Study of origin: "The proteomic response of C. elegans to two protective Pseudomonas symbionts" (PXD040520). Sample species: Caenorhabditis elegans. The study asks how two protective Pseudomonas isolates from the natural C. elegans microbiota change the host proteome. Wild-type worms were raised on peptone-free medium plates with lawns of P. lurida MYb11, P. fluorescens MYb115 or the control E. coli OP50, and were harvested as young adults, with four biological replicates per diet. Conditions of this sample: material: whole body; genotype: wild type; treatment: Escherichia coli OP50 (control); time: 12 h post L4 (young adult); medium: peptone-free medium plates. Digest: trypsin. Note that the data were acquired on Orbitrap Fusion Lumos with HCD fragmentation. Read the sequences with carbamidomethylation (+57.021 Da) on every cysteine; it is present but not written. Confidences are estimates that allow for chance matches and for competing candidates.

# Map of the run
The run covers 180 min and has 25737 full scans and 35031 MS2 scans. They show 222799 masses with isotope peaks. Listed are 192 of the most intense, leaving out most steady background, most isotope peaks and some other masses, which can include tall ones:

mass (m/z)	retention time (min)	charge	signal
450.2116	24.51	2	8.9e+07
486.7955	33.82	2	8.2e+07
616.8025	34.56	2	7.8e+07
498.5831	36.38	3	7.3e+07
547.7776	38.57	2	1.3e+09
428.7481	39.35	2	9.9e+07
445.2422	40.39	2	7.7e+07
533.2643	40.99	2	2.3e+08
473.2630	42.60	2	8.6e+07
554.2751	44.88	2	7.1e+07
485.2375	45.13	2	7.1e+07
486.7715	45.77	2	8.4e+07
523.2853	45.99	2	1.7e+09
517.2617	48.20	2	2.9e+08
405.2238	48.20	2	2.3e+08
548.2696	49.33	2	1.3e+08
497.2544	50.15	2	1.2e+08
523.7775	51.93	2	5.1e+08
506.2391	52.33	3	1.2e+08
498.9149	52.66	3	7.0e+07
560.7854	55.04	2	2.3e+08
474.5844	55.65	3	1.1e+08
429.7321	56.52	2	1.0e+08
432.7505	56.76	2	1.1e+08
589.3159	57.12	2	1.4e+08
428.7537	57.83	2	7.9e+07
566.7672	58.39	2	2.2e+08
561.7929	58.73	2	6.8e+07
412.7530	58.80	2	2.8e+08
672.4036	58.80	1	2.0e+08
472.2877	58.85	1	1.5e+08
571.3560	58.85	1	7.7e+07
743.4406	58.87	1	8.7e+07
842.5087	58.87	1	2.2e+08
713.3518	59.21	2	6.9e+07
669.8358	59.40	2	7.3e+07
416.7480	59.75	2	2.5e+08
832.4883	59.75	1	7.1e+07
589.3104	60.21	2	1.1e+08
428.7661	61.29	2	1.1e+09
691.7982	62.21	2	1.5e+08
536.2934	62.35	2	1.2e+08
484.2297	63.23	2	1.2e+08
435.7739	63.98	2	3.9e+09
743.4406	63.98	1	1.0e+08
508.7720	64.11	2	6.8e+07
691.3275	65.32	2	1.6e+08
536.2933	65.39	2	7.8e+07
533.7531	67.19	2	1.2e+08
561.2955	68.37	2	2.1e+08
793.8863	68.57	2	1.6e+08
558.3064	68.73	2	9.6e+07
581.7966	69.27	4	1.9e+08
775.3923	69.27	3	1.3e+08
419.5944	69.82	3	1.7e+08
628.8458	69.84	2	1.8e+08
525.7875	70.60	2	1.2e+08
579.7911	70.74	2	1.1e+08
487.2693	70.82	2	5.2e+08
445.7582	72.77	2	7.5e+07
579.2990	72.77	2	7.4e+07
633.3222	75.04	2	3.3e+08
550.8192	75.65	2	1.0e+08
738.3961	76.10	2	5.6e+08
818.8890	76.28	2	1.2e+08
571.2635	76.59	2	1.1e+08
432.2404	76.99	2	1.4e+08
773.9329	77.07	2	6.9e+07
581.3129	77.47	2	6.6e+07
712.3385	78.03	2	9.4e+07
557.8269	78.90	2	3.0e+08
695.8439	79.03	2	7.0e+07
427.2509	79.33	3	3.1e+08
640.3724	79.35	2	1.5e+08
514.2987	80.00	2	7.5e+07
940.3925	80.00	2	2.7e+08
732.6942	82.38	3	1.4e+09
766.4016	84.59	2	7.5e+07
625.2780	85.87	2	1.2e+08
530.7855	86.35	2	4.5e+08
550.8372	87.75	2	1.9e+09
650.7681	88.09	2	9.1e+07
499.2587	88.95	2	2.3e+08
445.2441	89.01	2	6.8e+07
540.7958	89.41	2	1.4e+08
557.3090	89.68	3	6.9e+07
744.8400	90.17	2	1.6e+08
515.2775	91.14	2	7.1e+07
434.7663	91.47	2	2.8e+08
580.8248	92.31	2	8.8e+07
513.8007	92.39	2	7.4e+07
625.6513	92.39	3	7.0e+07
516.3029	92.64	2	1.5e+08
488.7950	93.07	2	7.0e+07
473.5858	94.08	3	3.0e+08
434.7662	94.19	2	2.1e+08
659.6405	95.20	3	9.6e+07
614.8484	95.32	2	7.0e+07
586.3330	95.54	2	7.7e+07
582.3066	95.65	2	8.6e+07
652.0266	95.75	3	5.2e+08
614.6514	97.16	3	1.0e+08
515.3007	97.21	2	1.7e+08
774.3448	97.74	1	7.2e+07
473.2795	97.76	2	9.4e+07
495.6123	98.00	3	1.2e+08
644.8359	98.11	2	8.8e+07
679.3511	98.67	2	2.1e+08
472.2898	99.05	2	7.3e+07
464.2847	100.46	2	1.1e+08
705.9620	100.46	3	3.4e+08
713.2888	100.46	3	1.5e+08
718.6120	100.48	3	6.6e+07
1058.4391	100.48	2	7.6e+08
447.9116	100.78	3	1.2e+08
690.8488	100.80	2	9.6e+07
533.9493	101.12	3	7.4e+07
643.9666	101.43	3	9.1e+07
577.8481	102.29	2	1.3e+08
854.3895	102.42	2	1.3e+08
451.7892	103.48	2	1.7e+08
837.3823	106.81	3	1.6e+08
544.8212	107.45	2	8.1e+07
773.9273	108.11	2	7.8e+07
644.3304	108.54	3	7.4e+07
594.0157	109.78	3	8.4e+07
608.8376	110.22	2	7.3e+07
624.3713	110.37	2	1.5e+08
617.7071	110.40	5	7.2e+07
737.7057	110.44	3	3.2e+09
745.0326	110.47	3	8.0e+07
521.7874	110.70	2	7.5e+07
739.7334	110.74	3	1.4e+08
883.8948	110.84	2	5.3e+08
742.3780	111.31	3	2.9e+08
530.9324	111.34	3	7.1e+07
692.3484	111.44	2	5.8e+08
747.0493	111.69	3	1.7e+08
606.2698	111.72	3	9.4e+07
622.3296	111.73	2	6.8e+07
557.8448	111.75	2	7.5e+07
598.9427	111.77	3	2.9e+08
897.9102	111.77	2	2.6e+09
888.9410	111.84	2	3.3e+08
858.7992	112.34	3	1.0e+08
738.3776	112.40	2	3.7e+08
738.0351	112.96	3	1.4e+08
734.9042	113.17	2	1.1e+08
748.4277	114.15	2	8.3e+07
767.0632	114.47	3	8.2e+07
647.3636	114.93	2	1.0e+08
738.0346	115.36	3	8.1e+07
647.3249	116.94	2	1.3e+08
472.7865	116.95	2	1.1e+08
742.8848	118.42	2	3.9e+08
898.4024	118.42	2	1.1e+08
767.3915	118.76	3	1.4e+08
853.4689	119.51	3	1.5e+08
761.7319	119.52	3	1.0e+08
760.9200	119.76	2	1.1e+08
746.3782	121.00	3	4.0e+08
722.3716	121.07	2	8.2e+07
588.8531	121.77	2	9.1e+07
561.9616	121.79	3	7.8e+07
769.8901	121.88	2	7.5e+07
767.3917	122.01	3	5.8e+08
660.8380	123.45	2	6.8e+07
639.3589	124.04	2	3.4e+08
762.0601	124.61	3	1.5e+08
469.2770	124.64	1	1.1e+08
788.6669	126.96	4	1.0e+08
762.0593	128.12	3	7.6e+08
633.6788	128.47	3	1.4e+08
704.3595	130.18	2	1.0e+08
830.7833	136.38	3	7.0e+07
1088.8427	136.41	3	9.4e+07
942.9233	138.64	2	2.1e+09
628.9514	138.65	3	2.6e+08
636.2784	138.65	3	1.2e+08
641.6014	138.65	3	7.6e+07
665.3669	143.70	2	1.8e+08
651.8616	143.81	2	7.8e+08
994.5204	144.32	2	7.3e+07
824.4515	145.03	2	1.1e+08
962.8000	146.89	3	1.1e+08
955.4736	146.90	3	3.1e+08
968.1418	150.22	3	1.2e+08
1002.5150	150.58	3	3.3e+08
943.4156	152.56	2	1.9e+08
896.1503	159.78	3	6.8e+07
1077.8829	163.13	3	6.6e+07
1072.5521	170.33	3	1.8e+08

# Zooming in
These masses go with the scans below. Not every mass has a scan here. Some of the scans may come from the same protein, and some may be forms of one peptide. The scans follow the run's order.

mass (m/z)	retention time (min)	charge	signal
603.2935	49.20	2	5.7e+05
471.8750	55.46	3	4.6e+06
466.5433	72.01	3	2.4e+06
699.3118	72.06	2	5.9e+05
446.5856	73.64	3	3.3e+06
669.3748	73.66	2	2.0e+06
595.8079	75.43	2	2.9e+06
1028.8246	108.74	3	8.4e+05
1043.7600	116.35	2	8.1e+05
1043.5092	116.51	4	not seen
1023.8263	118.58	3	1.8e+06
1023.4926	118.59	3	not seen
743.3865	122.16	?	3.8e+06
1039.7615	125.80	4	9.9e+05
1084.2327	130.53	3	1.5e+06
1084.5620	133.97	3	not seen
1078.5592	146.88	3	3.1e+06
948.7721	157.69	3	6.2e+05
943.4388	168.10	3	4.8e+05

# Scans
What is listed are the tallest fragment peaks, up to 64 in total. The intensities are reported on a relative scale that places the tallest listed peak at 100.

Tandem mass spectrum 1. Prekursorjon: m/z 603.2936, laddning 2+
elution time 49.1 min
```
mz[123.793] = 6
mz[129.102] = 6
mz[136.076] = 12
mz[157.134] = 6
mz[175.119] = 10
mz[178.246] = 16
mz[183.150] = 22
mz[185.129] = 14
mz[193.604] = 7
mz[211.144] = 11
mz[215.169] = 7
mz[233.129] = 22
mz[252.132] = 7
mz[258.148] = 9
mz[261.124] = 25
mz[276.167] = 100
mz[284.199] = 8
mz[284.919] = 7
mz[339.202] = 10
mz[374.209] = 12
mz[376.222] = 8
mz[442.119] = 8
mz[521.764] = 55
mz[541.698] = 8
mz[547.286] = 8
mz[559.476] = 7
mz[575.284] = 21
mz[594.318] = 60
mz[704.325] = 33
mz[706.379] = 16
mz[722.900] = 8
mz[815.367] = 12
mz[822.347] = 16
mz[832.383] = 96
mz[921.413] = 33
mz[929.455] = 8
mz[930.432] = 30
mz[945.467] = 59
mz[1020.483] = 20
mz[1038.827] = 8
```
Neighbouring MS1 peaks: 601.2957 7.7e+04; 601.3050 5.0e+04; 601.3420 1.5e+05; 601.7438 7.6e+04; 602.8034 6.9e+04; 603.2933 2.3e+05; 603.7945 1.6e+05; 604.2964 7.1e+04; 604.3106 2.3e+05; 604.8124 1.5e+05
Interpretation: YPIQESPDTR
Probability: 99%
Annotated peaks:
136.076 Y immonium
175.119 y1+
183.150 internal-PI-CO
211.144 internal-PI
233.129 a2+
261.124 b2+
276.167 y2+
339.202 internal-PIQ
374.209 b3+
521.764 y9++
575.284 y5+
704.325 y6+
832.383 y7+
930.432 b8+
945.467 y8+

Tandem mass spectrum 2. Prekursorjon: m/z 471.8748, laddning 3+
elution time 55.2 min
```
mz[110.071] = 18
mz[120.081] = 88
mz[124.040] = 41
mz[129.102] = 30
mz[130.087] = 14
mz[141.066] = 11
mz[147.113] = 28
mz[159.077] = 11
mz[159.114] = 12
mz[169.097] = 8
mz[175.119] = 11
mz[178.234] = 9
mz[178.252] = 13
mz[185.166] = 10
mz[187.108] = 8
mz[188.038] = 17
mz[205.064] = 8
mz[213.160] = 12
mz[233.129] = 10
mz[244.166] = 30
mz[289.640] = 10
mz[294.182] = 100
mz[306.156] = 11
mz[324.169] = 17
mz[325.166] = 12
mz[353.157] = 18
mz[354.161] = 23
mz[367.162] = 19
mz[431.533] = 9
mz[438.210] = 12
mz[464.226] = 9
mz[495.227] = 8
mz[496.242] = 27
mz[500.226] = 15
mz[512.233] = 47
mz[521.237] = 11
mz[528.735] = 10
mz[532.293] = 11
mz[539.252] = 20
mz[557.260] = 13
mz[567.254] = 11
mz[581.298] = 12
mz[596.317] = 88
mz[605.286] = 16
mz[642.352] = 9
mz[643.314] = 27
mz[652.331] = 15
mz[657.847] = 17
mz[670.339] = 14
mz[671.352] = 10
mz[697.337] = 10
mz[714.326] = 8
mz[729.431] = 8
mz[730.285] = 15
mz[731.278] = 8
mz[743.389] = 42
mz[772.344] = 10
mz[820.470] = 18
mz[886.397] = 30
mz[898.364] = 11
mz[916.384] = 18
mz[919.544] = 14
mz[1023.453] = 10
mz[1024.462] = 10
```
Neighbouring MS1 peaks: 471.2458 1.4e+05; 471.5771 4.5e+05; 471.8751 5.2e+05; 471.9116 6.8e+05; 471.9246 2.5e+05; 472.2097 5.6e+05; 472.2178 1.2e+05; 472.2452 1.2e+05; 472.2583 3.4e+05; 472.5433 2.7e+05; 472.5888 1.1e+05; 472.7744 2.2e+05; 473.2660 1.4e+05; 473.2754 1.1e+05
Interpretation: GM(ox)SVHNEFSDFK
Probability: 99%
Annotated peaks:
110.071 H immonium
120.081 F immonium
129.102 y1-H2O+
130.087 y1-NH3+
141.066 b2-CH4SO+
147.113 y1+
205.064 b2+
294.182 y2+
306.156 internal-SVH-H2O
324.169 internal-SVH
438.210 internal-SVHN
464.226 b5-CH4SO+
496.242 y4+
512.233 y8++
605.286 y10++
643.314 y5+
772.344 y6+
886.397 y7+
1023.453 y8+
1024.462 y8+ 13C

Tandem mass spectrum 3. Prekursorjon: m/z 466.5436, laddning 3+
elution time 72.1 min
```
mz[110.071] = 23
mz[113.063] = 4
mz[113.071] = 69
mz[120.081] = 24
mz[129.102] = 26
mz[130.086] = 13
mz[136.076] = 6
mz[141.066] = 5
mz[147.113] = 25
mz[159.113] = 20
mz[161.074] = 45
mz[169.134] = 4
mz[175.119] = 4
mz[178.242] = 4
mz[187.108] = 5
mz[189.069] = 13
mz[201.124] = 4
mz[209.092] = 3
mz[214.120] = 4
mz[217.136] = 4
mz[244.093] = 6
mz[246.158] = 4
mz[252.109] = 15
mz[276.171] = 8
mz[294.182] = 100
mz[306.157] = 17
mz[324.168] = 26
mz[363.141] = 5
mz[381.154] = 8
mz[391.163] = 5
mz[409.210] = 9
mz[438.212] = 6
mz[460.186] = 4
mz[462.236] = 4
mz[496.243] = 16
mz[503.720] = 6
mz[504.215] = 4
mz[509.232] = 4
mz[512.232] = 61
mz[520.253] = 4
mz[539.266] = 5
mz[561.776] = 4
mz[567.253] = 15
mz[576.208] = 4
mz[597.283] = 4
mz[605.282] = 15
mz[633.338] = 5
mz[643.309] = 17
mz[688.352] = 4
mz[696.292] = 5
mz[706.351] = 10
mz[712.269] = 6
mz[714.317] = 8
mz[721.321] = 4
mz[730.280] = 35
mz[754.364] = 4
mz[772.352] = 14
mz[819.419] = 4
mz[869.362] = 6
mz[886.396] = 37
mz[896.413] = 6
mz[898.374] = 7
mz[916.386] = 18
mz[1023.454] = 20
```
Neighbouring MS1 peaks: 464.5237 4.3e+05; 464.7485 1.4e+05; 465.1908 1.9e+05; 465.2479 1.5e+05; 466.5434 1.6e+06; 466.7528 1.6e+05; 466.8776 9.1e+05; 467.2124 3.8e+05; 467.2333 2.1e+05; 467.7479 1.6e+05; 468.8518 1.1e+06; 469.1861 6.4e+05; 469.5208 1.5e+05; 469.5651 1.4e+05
Compared with scan 2, this peptide measures about 15.99 Da lighter. Recurring here: that scan's y1+, y2+, y4+, y5+, y6+, y7+, y8+ and y10++. Moved by the same mass: scan 2's b2+ to 189.069.
Interpretation: GMSVHNEFSDFK
Probability: 99%
Annotated peaks:
110.071 H immonium
120.081 F immonium
129.102 y1-H2O+
130.086 y1-NH3+
147.113 y1+
159.113 internal-SV-CO
161.074 a2+
187.108 internal-SV
189.069 b2+
244.093 internal-NE
252.109 internal-HN
276.171 y2-H2O+
294.182 y2+
306.157 internal-SVH-H2O
324.168 internal-SVH
363.141 internal-HNE-H2O
381.154 internal-HNE
391.163 internal-NEF
409.210 y3+
438.212 internal-SVHN
496.243 y4+
503.720 y8-NH3++
512.232 b5+
605.282 y10++
643.309 y5+
772.352 y6+
869.362 y7-NH3+
886.396 y7+
1023.454 y8+

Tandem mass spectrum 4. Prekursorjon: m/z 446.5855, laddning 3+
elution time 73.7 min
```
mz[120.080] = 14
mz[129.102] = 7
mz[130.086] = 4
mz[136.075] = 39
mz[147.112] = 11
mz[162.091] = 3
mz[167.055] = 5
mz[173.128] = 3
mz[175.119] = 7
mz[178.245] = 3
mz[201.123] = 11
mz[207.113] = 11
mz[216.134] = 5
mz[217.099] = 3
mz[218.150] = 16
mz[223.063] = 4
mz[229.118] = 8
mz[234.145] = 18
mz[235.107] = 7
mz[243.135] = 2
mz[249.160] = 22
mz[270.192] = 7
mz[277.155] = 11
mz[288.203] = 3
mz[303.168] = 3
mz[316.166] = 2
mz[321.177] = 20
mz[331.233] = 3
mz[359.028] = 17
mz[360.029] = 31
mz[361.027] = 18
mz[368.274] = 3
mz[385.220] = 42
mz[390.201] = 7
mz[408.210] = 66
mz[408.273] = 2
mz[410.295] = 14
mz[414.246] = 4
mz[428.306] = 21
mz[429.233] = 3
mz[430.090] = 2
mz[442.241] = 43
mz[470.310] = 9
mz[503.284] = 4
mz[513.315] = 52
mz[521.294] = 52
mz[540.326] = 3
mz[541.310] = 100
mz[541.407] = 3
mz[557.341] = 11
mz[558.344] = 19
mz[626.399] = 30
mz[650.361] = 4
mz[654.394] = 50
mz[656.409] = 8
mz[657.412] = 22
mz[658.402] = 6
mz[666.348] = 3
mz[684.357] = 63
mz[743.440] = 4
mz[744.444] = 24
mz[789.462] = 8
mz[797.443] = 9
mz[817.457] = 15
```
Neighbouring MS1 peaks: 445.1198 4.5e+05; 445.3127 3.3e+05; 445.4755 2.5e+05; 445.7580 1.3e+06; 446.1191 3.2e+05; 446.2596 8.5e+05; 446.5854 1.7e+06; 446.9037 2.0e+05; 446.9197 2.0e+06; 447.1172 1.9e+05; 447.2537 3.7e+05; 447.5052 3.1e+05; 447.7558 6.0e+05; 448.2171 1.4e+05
Interpretation: RLN(deam)GVIYISSSK
Probability: 99%
Annotated peaks:
129.102 y1-H2O+
130.086 y1-NH3+
136.075 Y immonium
147.112 y1+
173.128 internal-IS-CO
201.123 internal-IS
216.134 y2-H2O+
229.118 internal-LN(deam)
234.145 y2+
249.160 internal-IY-CO
270.192 b2+
277.155 internal-IY
303.168 y3-H2O+
321.177 y3+
385.220 b3+
390.201 y4-H2O+
408.210 y4+
414.246 a4+
442.241 b4+
503.284 y5-H2O+
513.315 a5+
521.294 y5+
541.310 b5+
626.399 a6+
654.394 b6+
666.348 y6-H2O+
684.357 y6+
789.462 a7+
797.443 y7+
817.457 b7+

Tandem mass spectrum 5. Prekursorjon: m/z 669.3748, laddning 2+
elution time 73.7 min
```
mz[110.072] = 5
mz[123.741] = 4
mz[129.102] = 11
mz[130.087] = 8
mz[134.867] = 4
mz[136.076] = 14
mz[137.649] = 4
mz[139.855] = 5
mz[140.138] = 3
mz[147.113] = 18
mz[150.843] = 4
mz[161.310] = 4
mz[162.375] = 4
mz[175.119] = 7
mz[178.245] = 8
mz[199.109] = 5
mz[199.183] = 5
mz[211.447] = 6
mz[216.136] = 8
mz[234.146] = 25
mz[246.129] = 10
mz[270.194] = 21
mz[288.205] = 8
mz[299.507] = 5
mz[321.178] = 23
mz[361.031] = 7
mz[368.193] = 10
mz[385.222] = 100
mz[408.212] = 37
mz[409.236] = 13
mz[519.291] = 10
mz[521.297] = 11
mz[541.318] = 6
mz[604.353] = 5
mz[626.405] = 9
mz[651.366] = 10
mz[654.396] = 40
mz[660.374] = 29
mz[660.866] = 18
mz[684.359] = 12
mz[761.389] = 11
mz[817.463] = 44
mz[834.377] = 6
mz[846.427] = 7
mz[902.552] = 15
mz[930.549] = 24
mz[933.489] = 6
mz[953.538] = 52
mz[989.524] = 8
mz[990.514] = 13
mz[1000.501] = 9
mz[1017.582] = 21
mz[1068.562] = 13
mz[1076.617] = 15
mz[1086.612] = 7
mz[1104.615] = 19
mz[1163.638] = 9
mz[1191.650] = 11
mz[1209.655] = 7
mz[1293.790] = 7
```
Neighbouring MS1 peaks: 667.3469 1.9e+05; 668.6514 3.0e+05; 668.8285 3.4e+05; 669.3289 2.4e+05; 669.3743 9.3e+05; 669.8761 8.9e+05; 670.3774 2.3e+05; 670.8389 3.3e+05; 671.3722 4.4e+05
Same neutral mass as scan 4, in a different charge state and at about the same time. Shared peaks include scan 4's b6+, b7+, y1+, y2+, y3+, y4+, y5+ and y6+.
Interpretation: RLN(deam)GVIYISSSK
Probability: 99%
Annotated peaks:
129.102 y1-H2O+
130.087 y1-NH3+
136.076 Y immonium
147.113 y1+
216.136 y2-H2O+
234.146 y2+
270.194 b2+
321.178 y3+
368.193 b3-NH3+
385.222 b3+
408.212 y4+
409.236 b7++
521.297 y5+
541.318 b5+
626.405 a6+
654.396 b6+
660.374 prec-H2O++
660.866 prec-NH3++
684.359 y6+
817.463 b7+
902.552 a8+
930.549 b8+
953.538 y9+
1017.582 b9+
1068.562 y10+
1076.617 a10+
1086.612 b10-H2O+
1104.615 b10+
1163.638 y11-H2O+
1191.650 b11+

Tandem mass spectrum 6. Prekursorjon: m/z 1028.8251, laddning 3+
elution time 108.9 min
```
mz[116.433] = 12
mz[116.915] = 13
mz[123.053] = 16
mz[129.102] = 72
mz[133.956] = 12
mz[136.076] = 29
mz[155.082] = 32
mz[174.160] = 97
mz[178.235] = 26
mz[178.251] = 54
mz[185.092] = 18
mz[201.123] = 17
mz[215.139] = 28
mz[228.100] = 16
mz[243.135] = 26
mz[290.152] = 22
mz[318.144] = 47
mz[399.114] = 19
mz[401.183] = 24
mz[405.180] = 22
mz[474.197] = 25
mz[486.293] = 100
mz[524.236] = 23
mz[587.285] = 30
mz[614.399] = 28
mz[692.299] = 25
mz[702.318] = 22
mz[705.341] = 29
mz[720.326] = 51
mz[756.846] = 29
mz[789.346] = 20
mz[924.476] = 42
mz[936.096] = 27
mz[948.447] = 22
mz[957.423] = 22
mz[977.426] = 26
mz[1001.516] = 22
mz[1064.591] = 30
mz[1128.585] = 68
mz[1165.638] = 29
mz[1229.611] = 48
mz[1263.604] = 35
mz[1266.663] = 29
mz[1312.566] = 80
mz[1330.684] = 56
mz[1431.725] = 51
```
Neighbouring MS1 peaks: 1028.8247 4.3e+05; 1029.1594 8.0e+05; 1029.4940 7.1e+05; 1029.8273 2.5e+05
Interpretation: IEPGYSSIDSSTTTDVTTTGFYM(ox)KPLEK
Probability: 90%
Annotated peaks:
129.102 y1-H2O+
136.076 Y immonium
215.139 a2+
243.135 b2+
318.144 internal-PGY
405.180 internal-PGYS
486.293 y4+
614.399 y5+
924.476 y7+
1128.585 y9+
1165.638 y10-CH4SO+
1229.611 y10+
1330.684 y11+
1431.725 y12+

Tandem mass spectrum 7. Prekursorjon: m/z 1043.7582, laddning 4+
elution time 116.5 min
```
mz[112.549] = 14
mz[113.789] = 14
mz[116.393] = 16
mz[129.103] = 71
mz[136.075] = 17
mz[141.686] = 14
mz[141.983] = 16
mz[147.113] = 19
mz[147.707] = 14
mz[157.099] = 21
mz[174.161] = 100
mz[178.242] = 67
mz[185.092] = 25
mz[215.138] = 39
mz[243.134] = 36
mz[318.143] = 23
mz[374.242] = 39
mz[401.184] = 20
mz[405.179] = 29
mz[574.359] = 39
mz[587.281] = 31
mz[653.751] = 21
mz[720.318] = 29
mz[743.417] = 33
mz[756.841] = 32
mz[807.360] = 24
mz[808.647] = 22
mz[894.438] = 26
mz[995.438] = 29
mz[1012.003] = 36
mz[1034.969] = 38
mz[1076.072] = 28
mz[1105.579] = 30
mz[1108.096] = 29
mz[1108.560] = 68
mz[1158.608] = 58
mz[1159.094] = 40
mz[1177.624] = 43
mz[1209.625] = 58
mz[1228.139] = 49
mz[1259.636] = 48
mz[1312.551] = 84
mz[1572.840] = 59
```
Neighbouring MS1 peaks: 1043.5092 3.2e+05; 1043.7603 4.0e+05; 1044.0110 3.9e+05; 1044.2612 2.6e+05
Interpretation: IEPGYSSIDSSTTTDVTTTGFYM(ox)KPLEKDDSTITVNIK with an M+1 precursor
Probability: 55%
Annotated peaks:
129.103 y1-H2O+
136.075 Y immonium
147.113 y1+
215.138 a2+
243.134 b2+
374.242 y3+
405.179 internal-PGYS
574.359 y5+
1105.579 y10+
1158.608 y20++
1259.636 y22++
1572.840 y14+

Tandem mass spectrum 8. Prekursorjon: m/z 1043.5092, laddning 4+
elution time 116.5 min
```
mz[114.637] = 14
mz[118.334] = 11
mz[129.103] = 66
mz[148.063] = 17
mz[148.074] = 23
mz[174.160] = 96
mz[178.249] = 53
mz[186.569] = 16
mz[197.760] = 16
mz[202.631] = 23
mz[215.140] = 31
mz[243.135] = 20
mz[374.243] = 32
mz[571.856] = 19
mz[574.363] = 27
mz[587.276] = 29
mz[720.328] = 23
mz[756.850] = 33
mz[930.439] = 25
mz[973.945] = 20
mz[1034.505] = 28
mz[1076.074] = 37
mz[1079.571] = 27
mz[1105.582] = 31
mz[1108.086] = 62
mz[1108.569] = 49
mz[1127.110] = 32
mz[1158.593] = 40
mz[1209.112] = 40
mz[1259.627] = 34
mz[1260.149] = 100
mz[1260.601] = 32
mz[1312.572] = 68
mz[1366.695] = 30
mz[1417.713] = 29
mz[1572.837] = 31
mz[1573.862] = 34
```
Interpretation: IEPGYSSIDSSTTTDVTTTGFYM(ox)KPLEKDDSTITVNIK
Probability: 90%
Annotated peaks:
129.103 y1-H2O+
215.140 a2+
243.135 b2+
374.243 y3+
574.363 y5+
1076.074 y19-CH4SO++
1079.571 y18++
1105.582 y10+
1108.086 y19++
1158.593 y20++
1209.112 y21++
1259.627 y22++
1366.695 y24++
1572.837 y14+

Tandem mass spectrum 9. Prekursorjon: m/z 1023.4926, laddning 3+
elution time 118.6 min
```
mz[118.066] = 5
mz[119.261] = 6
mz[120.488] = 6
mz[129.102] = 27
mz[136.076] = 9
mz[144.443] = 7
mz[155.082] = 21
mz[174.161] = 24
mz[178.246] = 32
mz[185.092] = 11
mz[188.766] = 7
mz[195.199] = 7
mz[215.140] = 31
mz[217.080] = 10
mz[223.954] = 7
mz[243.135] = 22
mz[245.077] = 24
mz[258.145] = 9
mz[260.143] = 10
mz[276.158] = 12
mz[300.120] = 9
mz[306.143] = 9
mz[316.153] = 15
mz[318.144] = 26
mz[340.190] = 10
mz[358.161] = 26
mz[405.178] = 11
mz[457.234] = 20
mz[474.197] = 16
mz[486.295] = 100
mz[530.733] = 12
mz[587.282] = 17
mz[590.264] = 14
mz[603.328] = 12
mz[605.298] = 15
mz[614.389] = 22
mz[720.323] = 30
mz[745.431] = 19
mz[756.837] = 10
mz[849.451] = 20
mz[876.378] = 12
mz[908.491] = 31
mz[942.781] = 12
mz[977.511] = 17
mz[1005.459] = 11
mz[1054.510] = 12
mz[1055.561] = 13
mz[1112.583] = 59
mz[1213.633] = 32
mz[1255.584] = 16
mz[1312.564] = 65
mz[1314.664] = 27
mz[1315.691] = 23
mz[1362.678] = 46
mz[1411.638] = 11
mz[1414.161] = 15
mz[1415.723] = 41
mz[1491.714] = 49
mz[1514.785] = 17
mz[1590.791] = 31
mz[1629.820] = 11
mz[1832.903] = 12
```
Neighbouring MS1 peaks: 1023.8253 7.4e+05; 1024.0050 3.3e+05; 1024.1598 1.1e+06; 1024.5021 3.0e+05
Relative to scan 6, the neutral mass is about 16.00 Da lighter. The peaks in common include that scan's b2+, y4+ and y5+. Shifted by that mass: scan 6's y7+ to 908.491, y9+ to 1112.583, y10+ to 1213.633, y11+ to 1314.664, y12+ to 1415.723.
Interpretation: IEPGYSSIDSSTTTDVTTTGFYMKPLEK
Probability: 99%
Annotated peaks:
129.102 y1-H2O+
136.076 Y immonium
215.140 a2+
243.135 b2+
258.145 y2-H2O+
276.158 y2+
306.143 internal-TGF
316.153 internal-SID
318.144 internal-PGY
340.190 b3+
405.178 internal-PGYS
486.295 y4+
605.298 internal-PGYSSI
614.389 y5+
745.431 y6+
908.491 y7+
942.781 y26+++
1055.561 y8+
1112.583 y9+
1213.633 y10+
1314.664 y11+
1415.723 y12+
1514.785 y13+
1629.820 y14+

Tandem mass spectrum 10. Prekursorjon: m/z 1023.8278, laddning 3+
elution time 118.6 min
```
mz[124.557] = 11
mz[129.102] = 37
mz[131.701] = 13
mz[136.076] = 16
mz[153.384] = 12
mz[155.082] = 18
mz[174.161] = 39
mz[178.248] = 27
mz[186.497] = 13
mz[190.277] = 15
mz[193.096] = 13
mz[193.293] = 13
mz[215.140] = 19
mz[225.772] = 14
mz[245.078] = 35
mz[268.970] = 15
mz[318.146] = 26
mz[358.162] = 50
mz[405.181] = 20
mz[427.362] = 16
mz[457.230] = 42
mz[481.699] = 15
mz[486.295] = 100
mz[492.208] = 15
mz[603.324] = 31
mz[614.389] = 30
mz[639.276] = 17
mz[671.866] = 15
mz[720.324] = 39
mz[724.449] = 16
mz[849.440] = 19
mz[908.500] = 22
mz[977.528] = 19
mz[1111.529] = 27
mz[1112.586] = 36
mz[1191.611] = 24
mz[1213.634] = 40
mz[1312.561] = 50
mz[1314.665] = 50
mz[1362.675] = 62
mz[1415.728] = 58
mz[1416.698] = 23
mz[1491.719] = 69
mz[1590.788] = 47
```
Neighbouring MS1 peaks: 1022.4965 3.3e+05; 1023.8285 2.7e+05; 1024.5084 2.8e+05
Interpretation: IEPGYSSIDSSTTTDVTTTGFYMKPLEK with an M+1 precursor
Probability: 90%
Annotated peaks:
129.102 y1-H2O+
136.076 Y immonium
215.140 a2+
318.146 internal-PGY
405.181 internal-PGYS
486.295 y4+
492.208 internal-PGYSS
614.389 y5+
908.500 y7+
1111.529 y20++
1112.586 y9+
1213.634 y10+
1415.728 y12+

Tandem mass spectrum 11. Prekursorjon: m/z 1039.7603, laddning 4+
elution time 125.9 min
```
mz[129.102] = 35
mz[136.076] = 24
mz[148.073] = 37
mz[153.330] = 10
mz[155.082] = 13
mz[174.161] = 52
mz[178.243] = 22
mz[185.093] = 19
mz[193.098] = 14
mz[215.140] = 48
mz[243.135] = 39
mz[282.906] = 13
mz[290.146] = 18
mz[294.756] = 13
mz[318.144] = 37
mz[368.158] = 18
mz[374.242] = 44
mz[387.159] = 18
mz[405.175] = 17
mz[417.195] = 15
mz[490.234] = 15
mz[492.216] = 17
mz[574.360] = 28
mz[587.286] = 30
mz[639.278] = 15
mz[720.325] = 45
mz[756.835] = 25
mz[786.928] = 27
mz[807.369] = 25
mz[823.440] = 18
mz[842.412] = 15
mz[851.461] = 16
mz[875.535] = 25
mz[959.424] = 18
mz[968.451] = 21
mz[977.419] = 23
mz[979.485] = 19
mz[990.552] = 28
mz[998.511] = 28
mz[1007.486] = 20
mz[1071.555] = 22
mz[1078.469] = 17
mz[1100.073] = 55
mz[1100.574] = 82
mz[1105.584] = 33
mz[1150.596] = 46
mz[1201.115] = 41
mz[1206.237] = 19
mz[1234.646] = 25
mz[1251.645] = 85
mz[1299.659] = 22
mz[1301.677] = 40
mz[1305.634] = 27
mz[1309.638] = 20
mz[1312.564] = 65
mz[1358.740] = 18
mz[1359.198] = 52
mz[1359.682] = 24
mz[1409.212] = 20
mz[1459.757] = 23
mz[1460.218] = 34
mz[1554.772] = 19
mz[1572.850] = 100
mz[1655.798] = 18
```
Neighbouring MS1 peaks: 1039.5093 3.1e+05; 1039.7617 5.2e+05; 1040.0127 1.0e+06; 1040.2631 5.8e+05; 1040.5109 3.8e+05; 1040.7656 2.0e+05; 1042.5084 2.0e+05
Interpretation: IEPGYSSIDSSTTTDVTTTGFYMKPLEKDDSTITVNIK with an M+1 precursor
Probability: 90%
Annotated peaks:
129.102 y1-H2O+
136.076 Y immonium
215.140 a2+
243.135 b2+
318.144 internal-PGY
368.158 internal-GFY
374.242 y3+
405.175 internal-PGYS
574.360 y5+
786.928 y14++
875.535 y8+
990.552 y9+
1071.555 y18++
1100.073 y19++
1100.574 y19++ 13C
1105.584 y10+
1150.596 y20++
1201.115 y21++
1251.645 y22++
1409.212 y25++
1459.757 y26++
1572.850 y14+

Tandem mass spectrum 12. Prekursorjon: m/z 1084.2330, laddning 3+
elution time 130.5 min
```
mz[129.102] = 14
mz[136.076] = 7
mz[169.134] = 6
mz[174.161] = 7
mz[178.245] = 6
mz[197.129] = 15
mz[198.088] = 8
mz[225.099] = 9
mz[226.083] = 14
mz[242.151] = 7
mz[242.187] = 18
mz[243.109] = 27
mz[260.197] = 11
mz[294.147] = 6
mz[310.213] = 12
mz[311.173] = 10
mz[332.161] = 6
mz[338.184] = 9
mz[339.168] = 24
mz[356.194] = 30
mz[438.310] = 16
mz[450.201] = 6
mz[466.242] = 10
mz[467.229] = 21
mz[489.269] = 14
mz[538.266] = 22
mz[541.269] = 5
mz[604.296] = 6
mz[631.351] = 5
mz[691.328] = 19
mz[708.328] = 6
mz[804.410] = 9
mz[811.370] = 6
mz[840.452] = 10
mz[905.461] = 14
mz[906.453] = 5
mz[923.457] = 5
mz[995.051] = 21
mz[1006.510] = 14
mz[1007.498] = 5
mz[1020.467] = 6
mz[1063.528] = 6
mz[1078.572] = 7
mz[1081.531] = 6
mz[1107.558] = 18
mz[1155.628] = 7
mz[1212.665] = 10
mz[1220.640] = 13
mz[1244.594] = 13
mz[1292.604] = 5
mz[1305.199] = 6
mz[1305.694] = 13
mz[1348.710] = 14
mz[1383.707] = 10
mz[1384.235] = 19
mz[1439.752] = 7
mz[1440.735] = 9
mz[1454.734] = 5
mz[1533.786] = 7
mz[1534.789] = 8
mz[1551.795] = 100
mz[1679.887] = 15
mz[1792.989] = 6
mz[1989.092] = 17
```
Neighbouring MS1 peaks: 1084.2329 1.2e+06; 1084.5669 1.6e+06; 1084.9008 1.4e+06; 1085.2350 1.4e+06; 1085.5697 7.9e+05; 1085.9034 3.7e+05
Interpretation: QNLQASGEITGYPVLKPAYLTTTLSDNDLK
Probability: 99%
Annotated peaks:
129.102 y1-H2O+
136.076 Y immonium
169.134 internal-PV-CO
197.129 internal-PV
225.099 b2-H2O+
226.083 b2-NH3+
242.151 internal-LQ
242.187 y2-H2O+
243.109 b2+
260.197 y2+
310.213 internal-PVL
332.161 internal-PAY
338.184 b3-H2O+
339.168 b3-NH3+
356.194 b3+
438.310 internal-PVLK
466.242 b4-H2O+
467.229 b4-NH3+
489.269 y4+
538.266 b5-NH3+
604.296 y5+
691.328 y6+
804.410 y7+
840.452 y15++
905.461 y8+
923.457 b9-H2O+
995.051 y18++
1006.510 y9+
1078.572 prec-NH3+++
1081.531 b11-H2O+
1107.558 y10+
1155.628 y21++
1220.640 y11+
1244.594 b12-H2O+
1305.199 y24++
1305.694 y24++ 13C
1348.710 y25++
1383.707 y12+
1384.235 y26++
1439.752 y27-NH3++
1454.734 y13+
1533.786 y14-H2O+
1534.789 y14-H2O+ 13C
1551.795 y14+
1679.887 y15+
1792.989 y16+
1989.092 y18+

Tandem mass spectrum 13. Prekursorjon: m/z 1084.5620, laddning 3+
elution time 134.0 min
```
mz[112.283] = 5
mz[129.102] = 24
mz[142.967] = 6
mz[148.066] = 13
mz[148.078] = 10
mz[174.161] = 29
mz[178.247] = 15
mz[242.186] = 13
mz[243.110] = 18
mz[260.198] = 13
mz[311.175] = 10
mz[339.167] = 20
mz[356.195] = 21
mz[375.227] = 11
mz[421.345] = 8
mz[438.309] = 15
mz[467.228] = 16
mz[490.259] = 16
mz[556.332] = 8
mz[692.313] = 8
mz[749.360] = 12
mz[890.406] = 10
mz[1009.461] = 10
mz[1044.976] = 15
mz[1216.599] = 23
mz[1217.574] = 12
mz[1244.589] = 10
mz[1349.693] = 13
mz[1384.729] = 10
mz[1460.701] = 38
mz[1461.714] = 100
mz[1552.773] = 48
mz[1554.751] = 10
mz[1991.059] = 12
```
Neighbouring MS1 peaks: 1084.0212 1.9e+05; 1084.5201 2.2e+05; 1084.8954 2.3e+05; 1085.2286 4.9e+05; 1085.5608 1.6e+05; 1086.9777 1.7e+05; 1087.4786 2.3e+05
Relative to scan 12, the neutral mass is about 0.99 Da heavier. Recurring here: that scan's b2+, b3+ and y2+. Shifted by that mass, divided by the ion's charge: scan 12's y4+ to 490.259, y6+ to 692.313, y14+ to 1552.773, y26++ to 1384.729.
Interpretation: QNLQASGEITGYPVLKPAYLTTTLSDN(deam)DLK
Probability: 90%
Annotated peaks:
129.102 y1-H2O+
242.186 y2-H2O+
243.110 b2+
260.198 y2+
339.167 b3-NH3+
356.195 b3+
375.227 y3+
438.309 internal-PVLK
467.228 b4-NH3+
490.259 y4+
692.313 y6+
1244.589 b12-H2O+
1384.729 y26++
1552.773 y14+

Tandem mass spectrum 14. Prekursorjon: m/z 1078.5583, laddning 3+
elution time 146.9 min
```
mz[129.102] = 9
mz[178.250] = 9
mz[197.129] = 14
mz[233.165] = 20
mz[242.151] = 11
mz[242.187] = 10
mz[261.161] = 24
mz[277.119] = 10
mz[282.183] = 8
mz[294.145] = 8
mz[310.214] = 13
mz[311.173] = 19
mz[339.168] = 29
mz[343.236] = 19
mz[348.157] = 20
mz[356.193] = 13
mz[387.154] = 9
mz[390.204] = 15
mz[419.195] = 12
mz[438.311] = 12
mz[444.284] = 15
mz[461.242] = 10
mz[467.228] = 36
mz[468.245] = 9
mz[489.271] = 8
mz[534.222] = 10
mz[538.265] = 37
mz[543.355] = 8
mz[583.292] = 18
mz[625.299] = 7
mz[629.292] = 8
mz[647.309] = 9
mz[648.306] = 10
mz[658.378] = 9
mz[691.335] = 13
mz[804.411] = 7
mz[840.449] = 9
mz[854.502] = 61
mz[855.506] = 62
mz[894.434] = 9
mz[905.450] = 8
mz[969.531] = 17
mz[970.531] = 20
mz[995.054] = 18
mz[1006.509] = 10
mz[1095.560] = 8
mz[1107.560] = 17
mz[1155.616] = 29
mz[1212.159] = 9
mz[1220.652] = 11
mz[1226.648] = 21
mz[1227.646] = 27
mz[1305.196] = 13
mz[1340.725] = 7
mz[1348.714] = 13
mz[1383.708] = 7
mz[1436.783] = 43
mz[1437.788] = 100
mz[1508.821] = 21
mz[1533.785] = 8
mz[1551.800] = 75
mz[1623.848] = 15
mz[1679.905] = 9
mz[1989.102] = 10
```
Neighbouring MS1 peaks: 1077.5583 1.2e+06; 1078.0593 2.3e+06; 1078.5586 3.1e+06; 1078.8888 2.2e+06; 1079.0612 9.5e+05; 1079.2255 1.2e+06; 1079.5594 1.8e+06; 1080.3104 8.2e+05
Compared with scan 12, this peptide measures about 17.02 Da lighter. The peaks in common include scan 12's y14+, y15+, y15++, y18+, y18++, y21++, y24++ and y25++. Moved by the same mass: that scan's b3+ to 339.168.
Interpretation: (pyro)-QNLQASGEITGYPVLKPAYLTTTLSDNDLK
Probability: 99%
Annotated peaks:
129.102 y1-H2O+
242.187 y2-H2O+
310.214 internal-PVL
311.173 a3+
339.168 b3+
356.193 internal-NLQ
419.195 internal-TGYP
438.311 internal-PVLK
467.228 b4+
489.271 y4+
538.265 b5+
625.299 b6+
691.335 y6+
804.411 y7+
840.449 y15++
995.054 y18++
1006.509 y9+
1107.560 y10+
1155.616 y21++
1212.159 y22++
1220.652 y11+
1305.196 y24++
1348.714 y25++
1383.708 y12+
1533.785 y14-H2O+
1551.800 y14+
1679.905 y15+
1989.102 y18+
Probable co-eluting peptide: IFEAADAPIAWDPVDVTPVK/2 at m/z 1077.56, with b2+ 261.161, y3+ 343.236, b3+ 390.204, y4+ 444.284, b4+ 461.242, y5+ 543.355, b6+ 647.309, y6+ 658.378, y8+ 854.502, y9+ 969.531, y11+ 1226.648, y13+ 1436.783

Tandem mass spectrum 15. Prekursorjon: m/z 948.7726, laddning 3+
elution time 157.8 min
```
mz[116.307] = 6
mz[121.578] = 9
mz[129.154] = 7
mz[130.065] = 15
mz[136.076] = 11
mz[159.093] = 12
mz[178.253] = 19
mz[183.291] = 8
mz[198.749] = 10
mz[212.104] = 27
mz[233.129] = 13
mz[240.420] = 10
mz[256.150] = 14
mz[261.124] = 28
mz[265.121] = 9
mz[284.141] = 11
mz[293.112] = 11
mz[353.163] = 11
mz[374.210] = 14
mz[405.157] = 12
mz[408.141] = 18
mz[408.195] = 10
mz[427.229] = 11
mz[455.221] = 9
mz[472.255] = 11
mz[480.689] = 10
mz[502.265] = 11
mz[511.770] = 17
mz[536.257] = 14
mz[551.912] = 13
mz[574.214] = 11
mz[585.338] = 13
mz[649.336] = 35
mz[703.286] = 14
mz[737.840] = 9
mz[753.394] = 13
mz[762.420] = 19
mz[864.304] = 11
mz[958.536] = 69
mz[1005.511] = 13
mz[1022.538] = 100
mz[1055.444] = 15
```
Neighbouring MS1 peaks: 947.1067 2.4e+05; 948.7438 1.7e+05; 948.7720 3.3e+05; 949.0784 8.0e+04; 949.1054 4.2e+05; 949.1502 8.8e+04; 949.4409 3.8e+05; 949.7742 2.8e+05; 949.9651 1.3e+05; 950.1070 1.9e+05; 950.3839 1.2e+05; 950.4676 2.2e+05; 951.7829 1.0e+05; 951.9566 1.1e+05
Interpretation: YEDSAAPNPFCSPWSIPYILQNM(ox)K
Probability: 90%
Annotated peaks:
136.076 Y immonium
159.093 W immonium
212.104 internal-PN
233.129 internal-PY-CO
261.124 internal-PY
265.121 a2+
284.141 internal-PW
293.112 b2+
374.210 internal-IPY
408.141 b3+
408.195 y3+
472.255 y4-CH4SO+
511.770 y8++
536.257 y4+
585.338 y5-CH4SO+
649.336 y5+
703.286 internal-PNPFCS
753.394 y12++
762.420 y6+
958.536 y8-CH4SO+
1005.511 y8-NH3+
1022.538 y8+

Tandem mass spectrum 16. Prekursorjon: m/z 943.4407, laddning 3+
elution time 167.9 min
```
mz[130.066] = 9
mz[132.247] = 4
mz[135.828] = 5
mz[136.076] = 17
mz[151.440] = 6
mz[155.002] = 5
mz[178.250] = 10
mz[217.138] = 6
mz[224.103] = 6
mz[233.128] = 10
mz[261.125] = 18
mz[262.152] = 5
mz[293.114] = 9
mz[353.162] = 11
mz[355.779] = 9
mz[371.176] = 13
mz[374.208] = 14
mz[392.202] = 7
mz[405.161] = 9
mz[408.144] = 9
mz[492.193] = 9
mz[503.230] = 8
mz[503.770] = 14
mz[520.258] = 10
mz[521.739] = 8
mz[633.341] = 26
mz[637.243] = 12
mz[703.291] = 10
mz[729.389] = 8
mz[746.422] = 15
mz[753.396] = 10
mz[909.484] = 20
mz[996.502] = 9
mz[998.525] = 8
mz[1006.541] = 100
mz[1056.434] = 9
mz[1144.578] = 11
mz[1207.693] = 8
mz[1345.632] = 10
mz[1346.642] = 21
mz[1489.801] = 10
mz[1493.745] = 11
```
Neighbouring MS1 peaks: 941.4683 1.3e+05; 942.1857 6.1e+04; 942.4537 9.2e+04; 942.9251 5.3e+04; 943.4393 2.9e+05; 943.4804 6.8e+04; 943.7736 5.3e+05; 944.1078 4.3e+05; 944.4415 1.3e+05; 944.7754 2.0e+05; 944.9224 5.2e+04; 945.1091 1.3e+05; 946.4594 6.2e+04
Relative to scan 15, the neutral mass is about 16.00 Da lighter. Shared peaks include scan 15's b2+ and b3+. Shifted by that mass: that scan's y3+ to 392.202, y4+ to 520.258, y5+ to 633.341, y6+ to 746.422, y8+ to 1006.541.
Interpretation: YEDSAAPNPFCSPWSIPYILQNMK
Probability: 90%
Annotated peaks:
136.076 Y immonium
261.125 y2-NH3+
293.114 b2+
374.208 internal-IPY
392.202 y3+
405.161 internal-PFC
408.144 b3+
492.193 internal-PFCS
503.230 y4-NH3+
503.770 y8++
520.258 y4+
633.341 y5+
637.243 b6+
703.291 internal-PNPFCS
729.389 y6-NH3+
746.422 y6+
909.484 y7+
1006.541 y8+
1489.801 y12+

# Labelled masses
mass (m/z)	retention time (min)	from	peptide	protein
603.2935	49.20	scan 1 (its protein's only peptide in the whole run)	YPIQESPDTR	PID domain-containing protein (H2KZA6) (rests on one peptide)
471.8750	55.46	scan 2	GM(ox)SVHNEFSDFK	irg-8
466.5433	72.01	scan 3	GMSVHNEFSDFK	irg-8
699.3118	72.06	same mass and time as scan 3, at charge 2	GMSVHNEFSDFK	irg-8
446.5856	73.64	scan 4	RLN(deam)GVIYISSSK	irg-8
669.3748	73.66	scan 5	RLN(deam)GVIYISSSK	irg-8
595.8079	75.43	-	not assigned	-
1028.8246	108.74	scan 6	IEPGYSSIDSSTTTDVTTTGFYM(ox)KPLEK	irg-8
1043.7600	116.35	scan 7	IEPGYSSIDSSTTTDVTTTGFYM(ox)KPLEKDDSTITVNIK with an M+1 precursor (uncertain)	irg-8, if the peptide is right
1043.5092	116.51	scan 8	IEPGYSSIDSSTTTDVTTTGFYM(ox)KPLEKDDSTITVNIK	irg-8
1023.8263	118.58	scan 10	IEPGYSSIDSSTTTDVTTTGFYMKPLEK with an M+1 precursor	irg-8
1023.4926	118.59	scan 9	IEPGYSSIDSSTTTDVTTTGFYMKPLEK	irg-8
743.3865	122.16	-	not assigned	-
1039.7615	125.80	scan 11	IEPGYSSIDSSTTTDVTTTGFYMKPLEKDDSTITVNIK with an M+1 precursor	irg-8
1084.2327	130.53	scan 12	QNLQASGEITGYPVLKPAYLTTTLSDNDLK	irg-8
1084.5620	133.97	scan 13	QNLQASGEITGYPVLKPAYLTTTLSDN(deam)DLK	irg-8
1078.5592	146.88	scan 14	(pyro)-QNLQASGEITGYPVLKPAYLTTTLSDNDLK	irg-8
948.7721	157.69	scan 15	YEDSAAPNPFCSPWSIPYILQNM(ox)K	irg-8
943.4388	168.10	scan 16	YEDSAAPNPFCSPWSIPYILQNMK	irg-8

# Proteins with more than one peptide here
- Scans 2, 3, 4, 5, 6, 8, 9, 10, 11, 12, 13, 14, 15 and 16: 6 peptides of CUB_2 domain-containing protein (irg-8, H2L0Q1). These scans cover residues 30-41, 79-120, 235-272 and 306-329 of its 386 residues. Scan 7 may belong here too.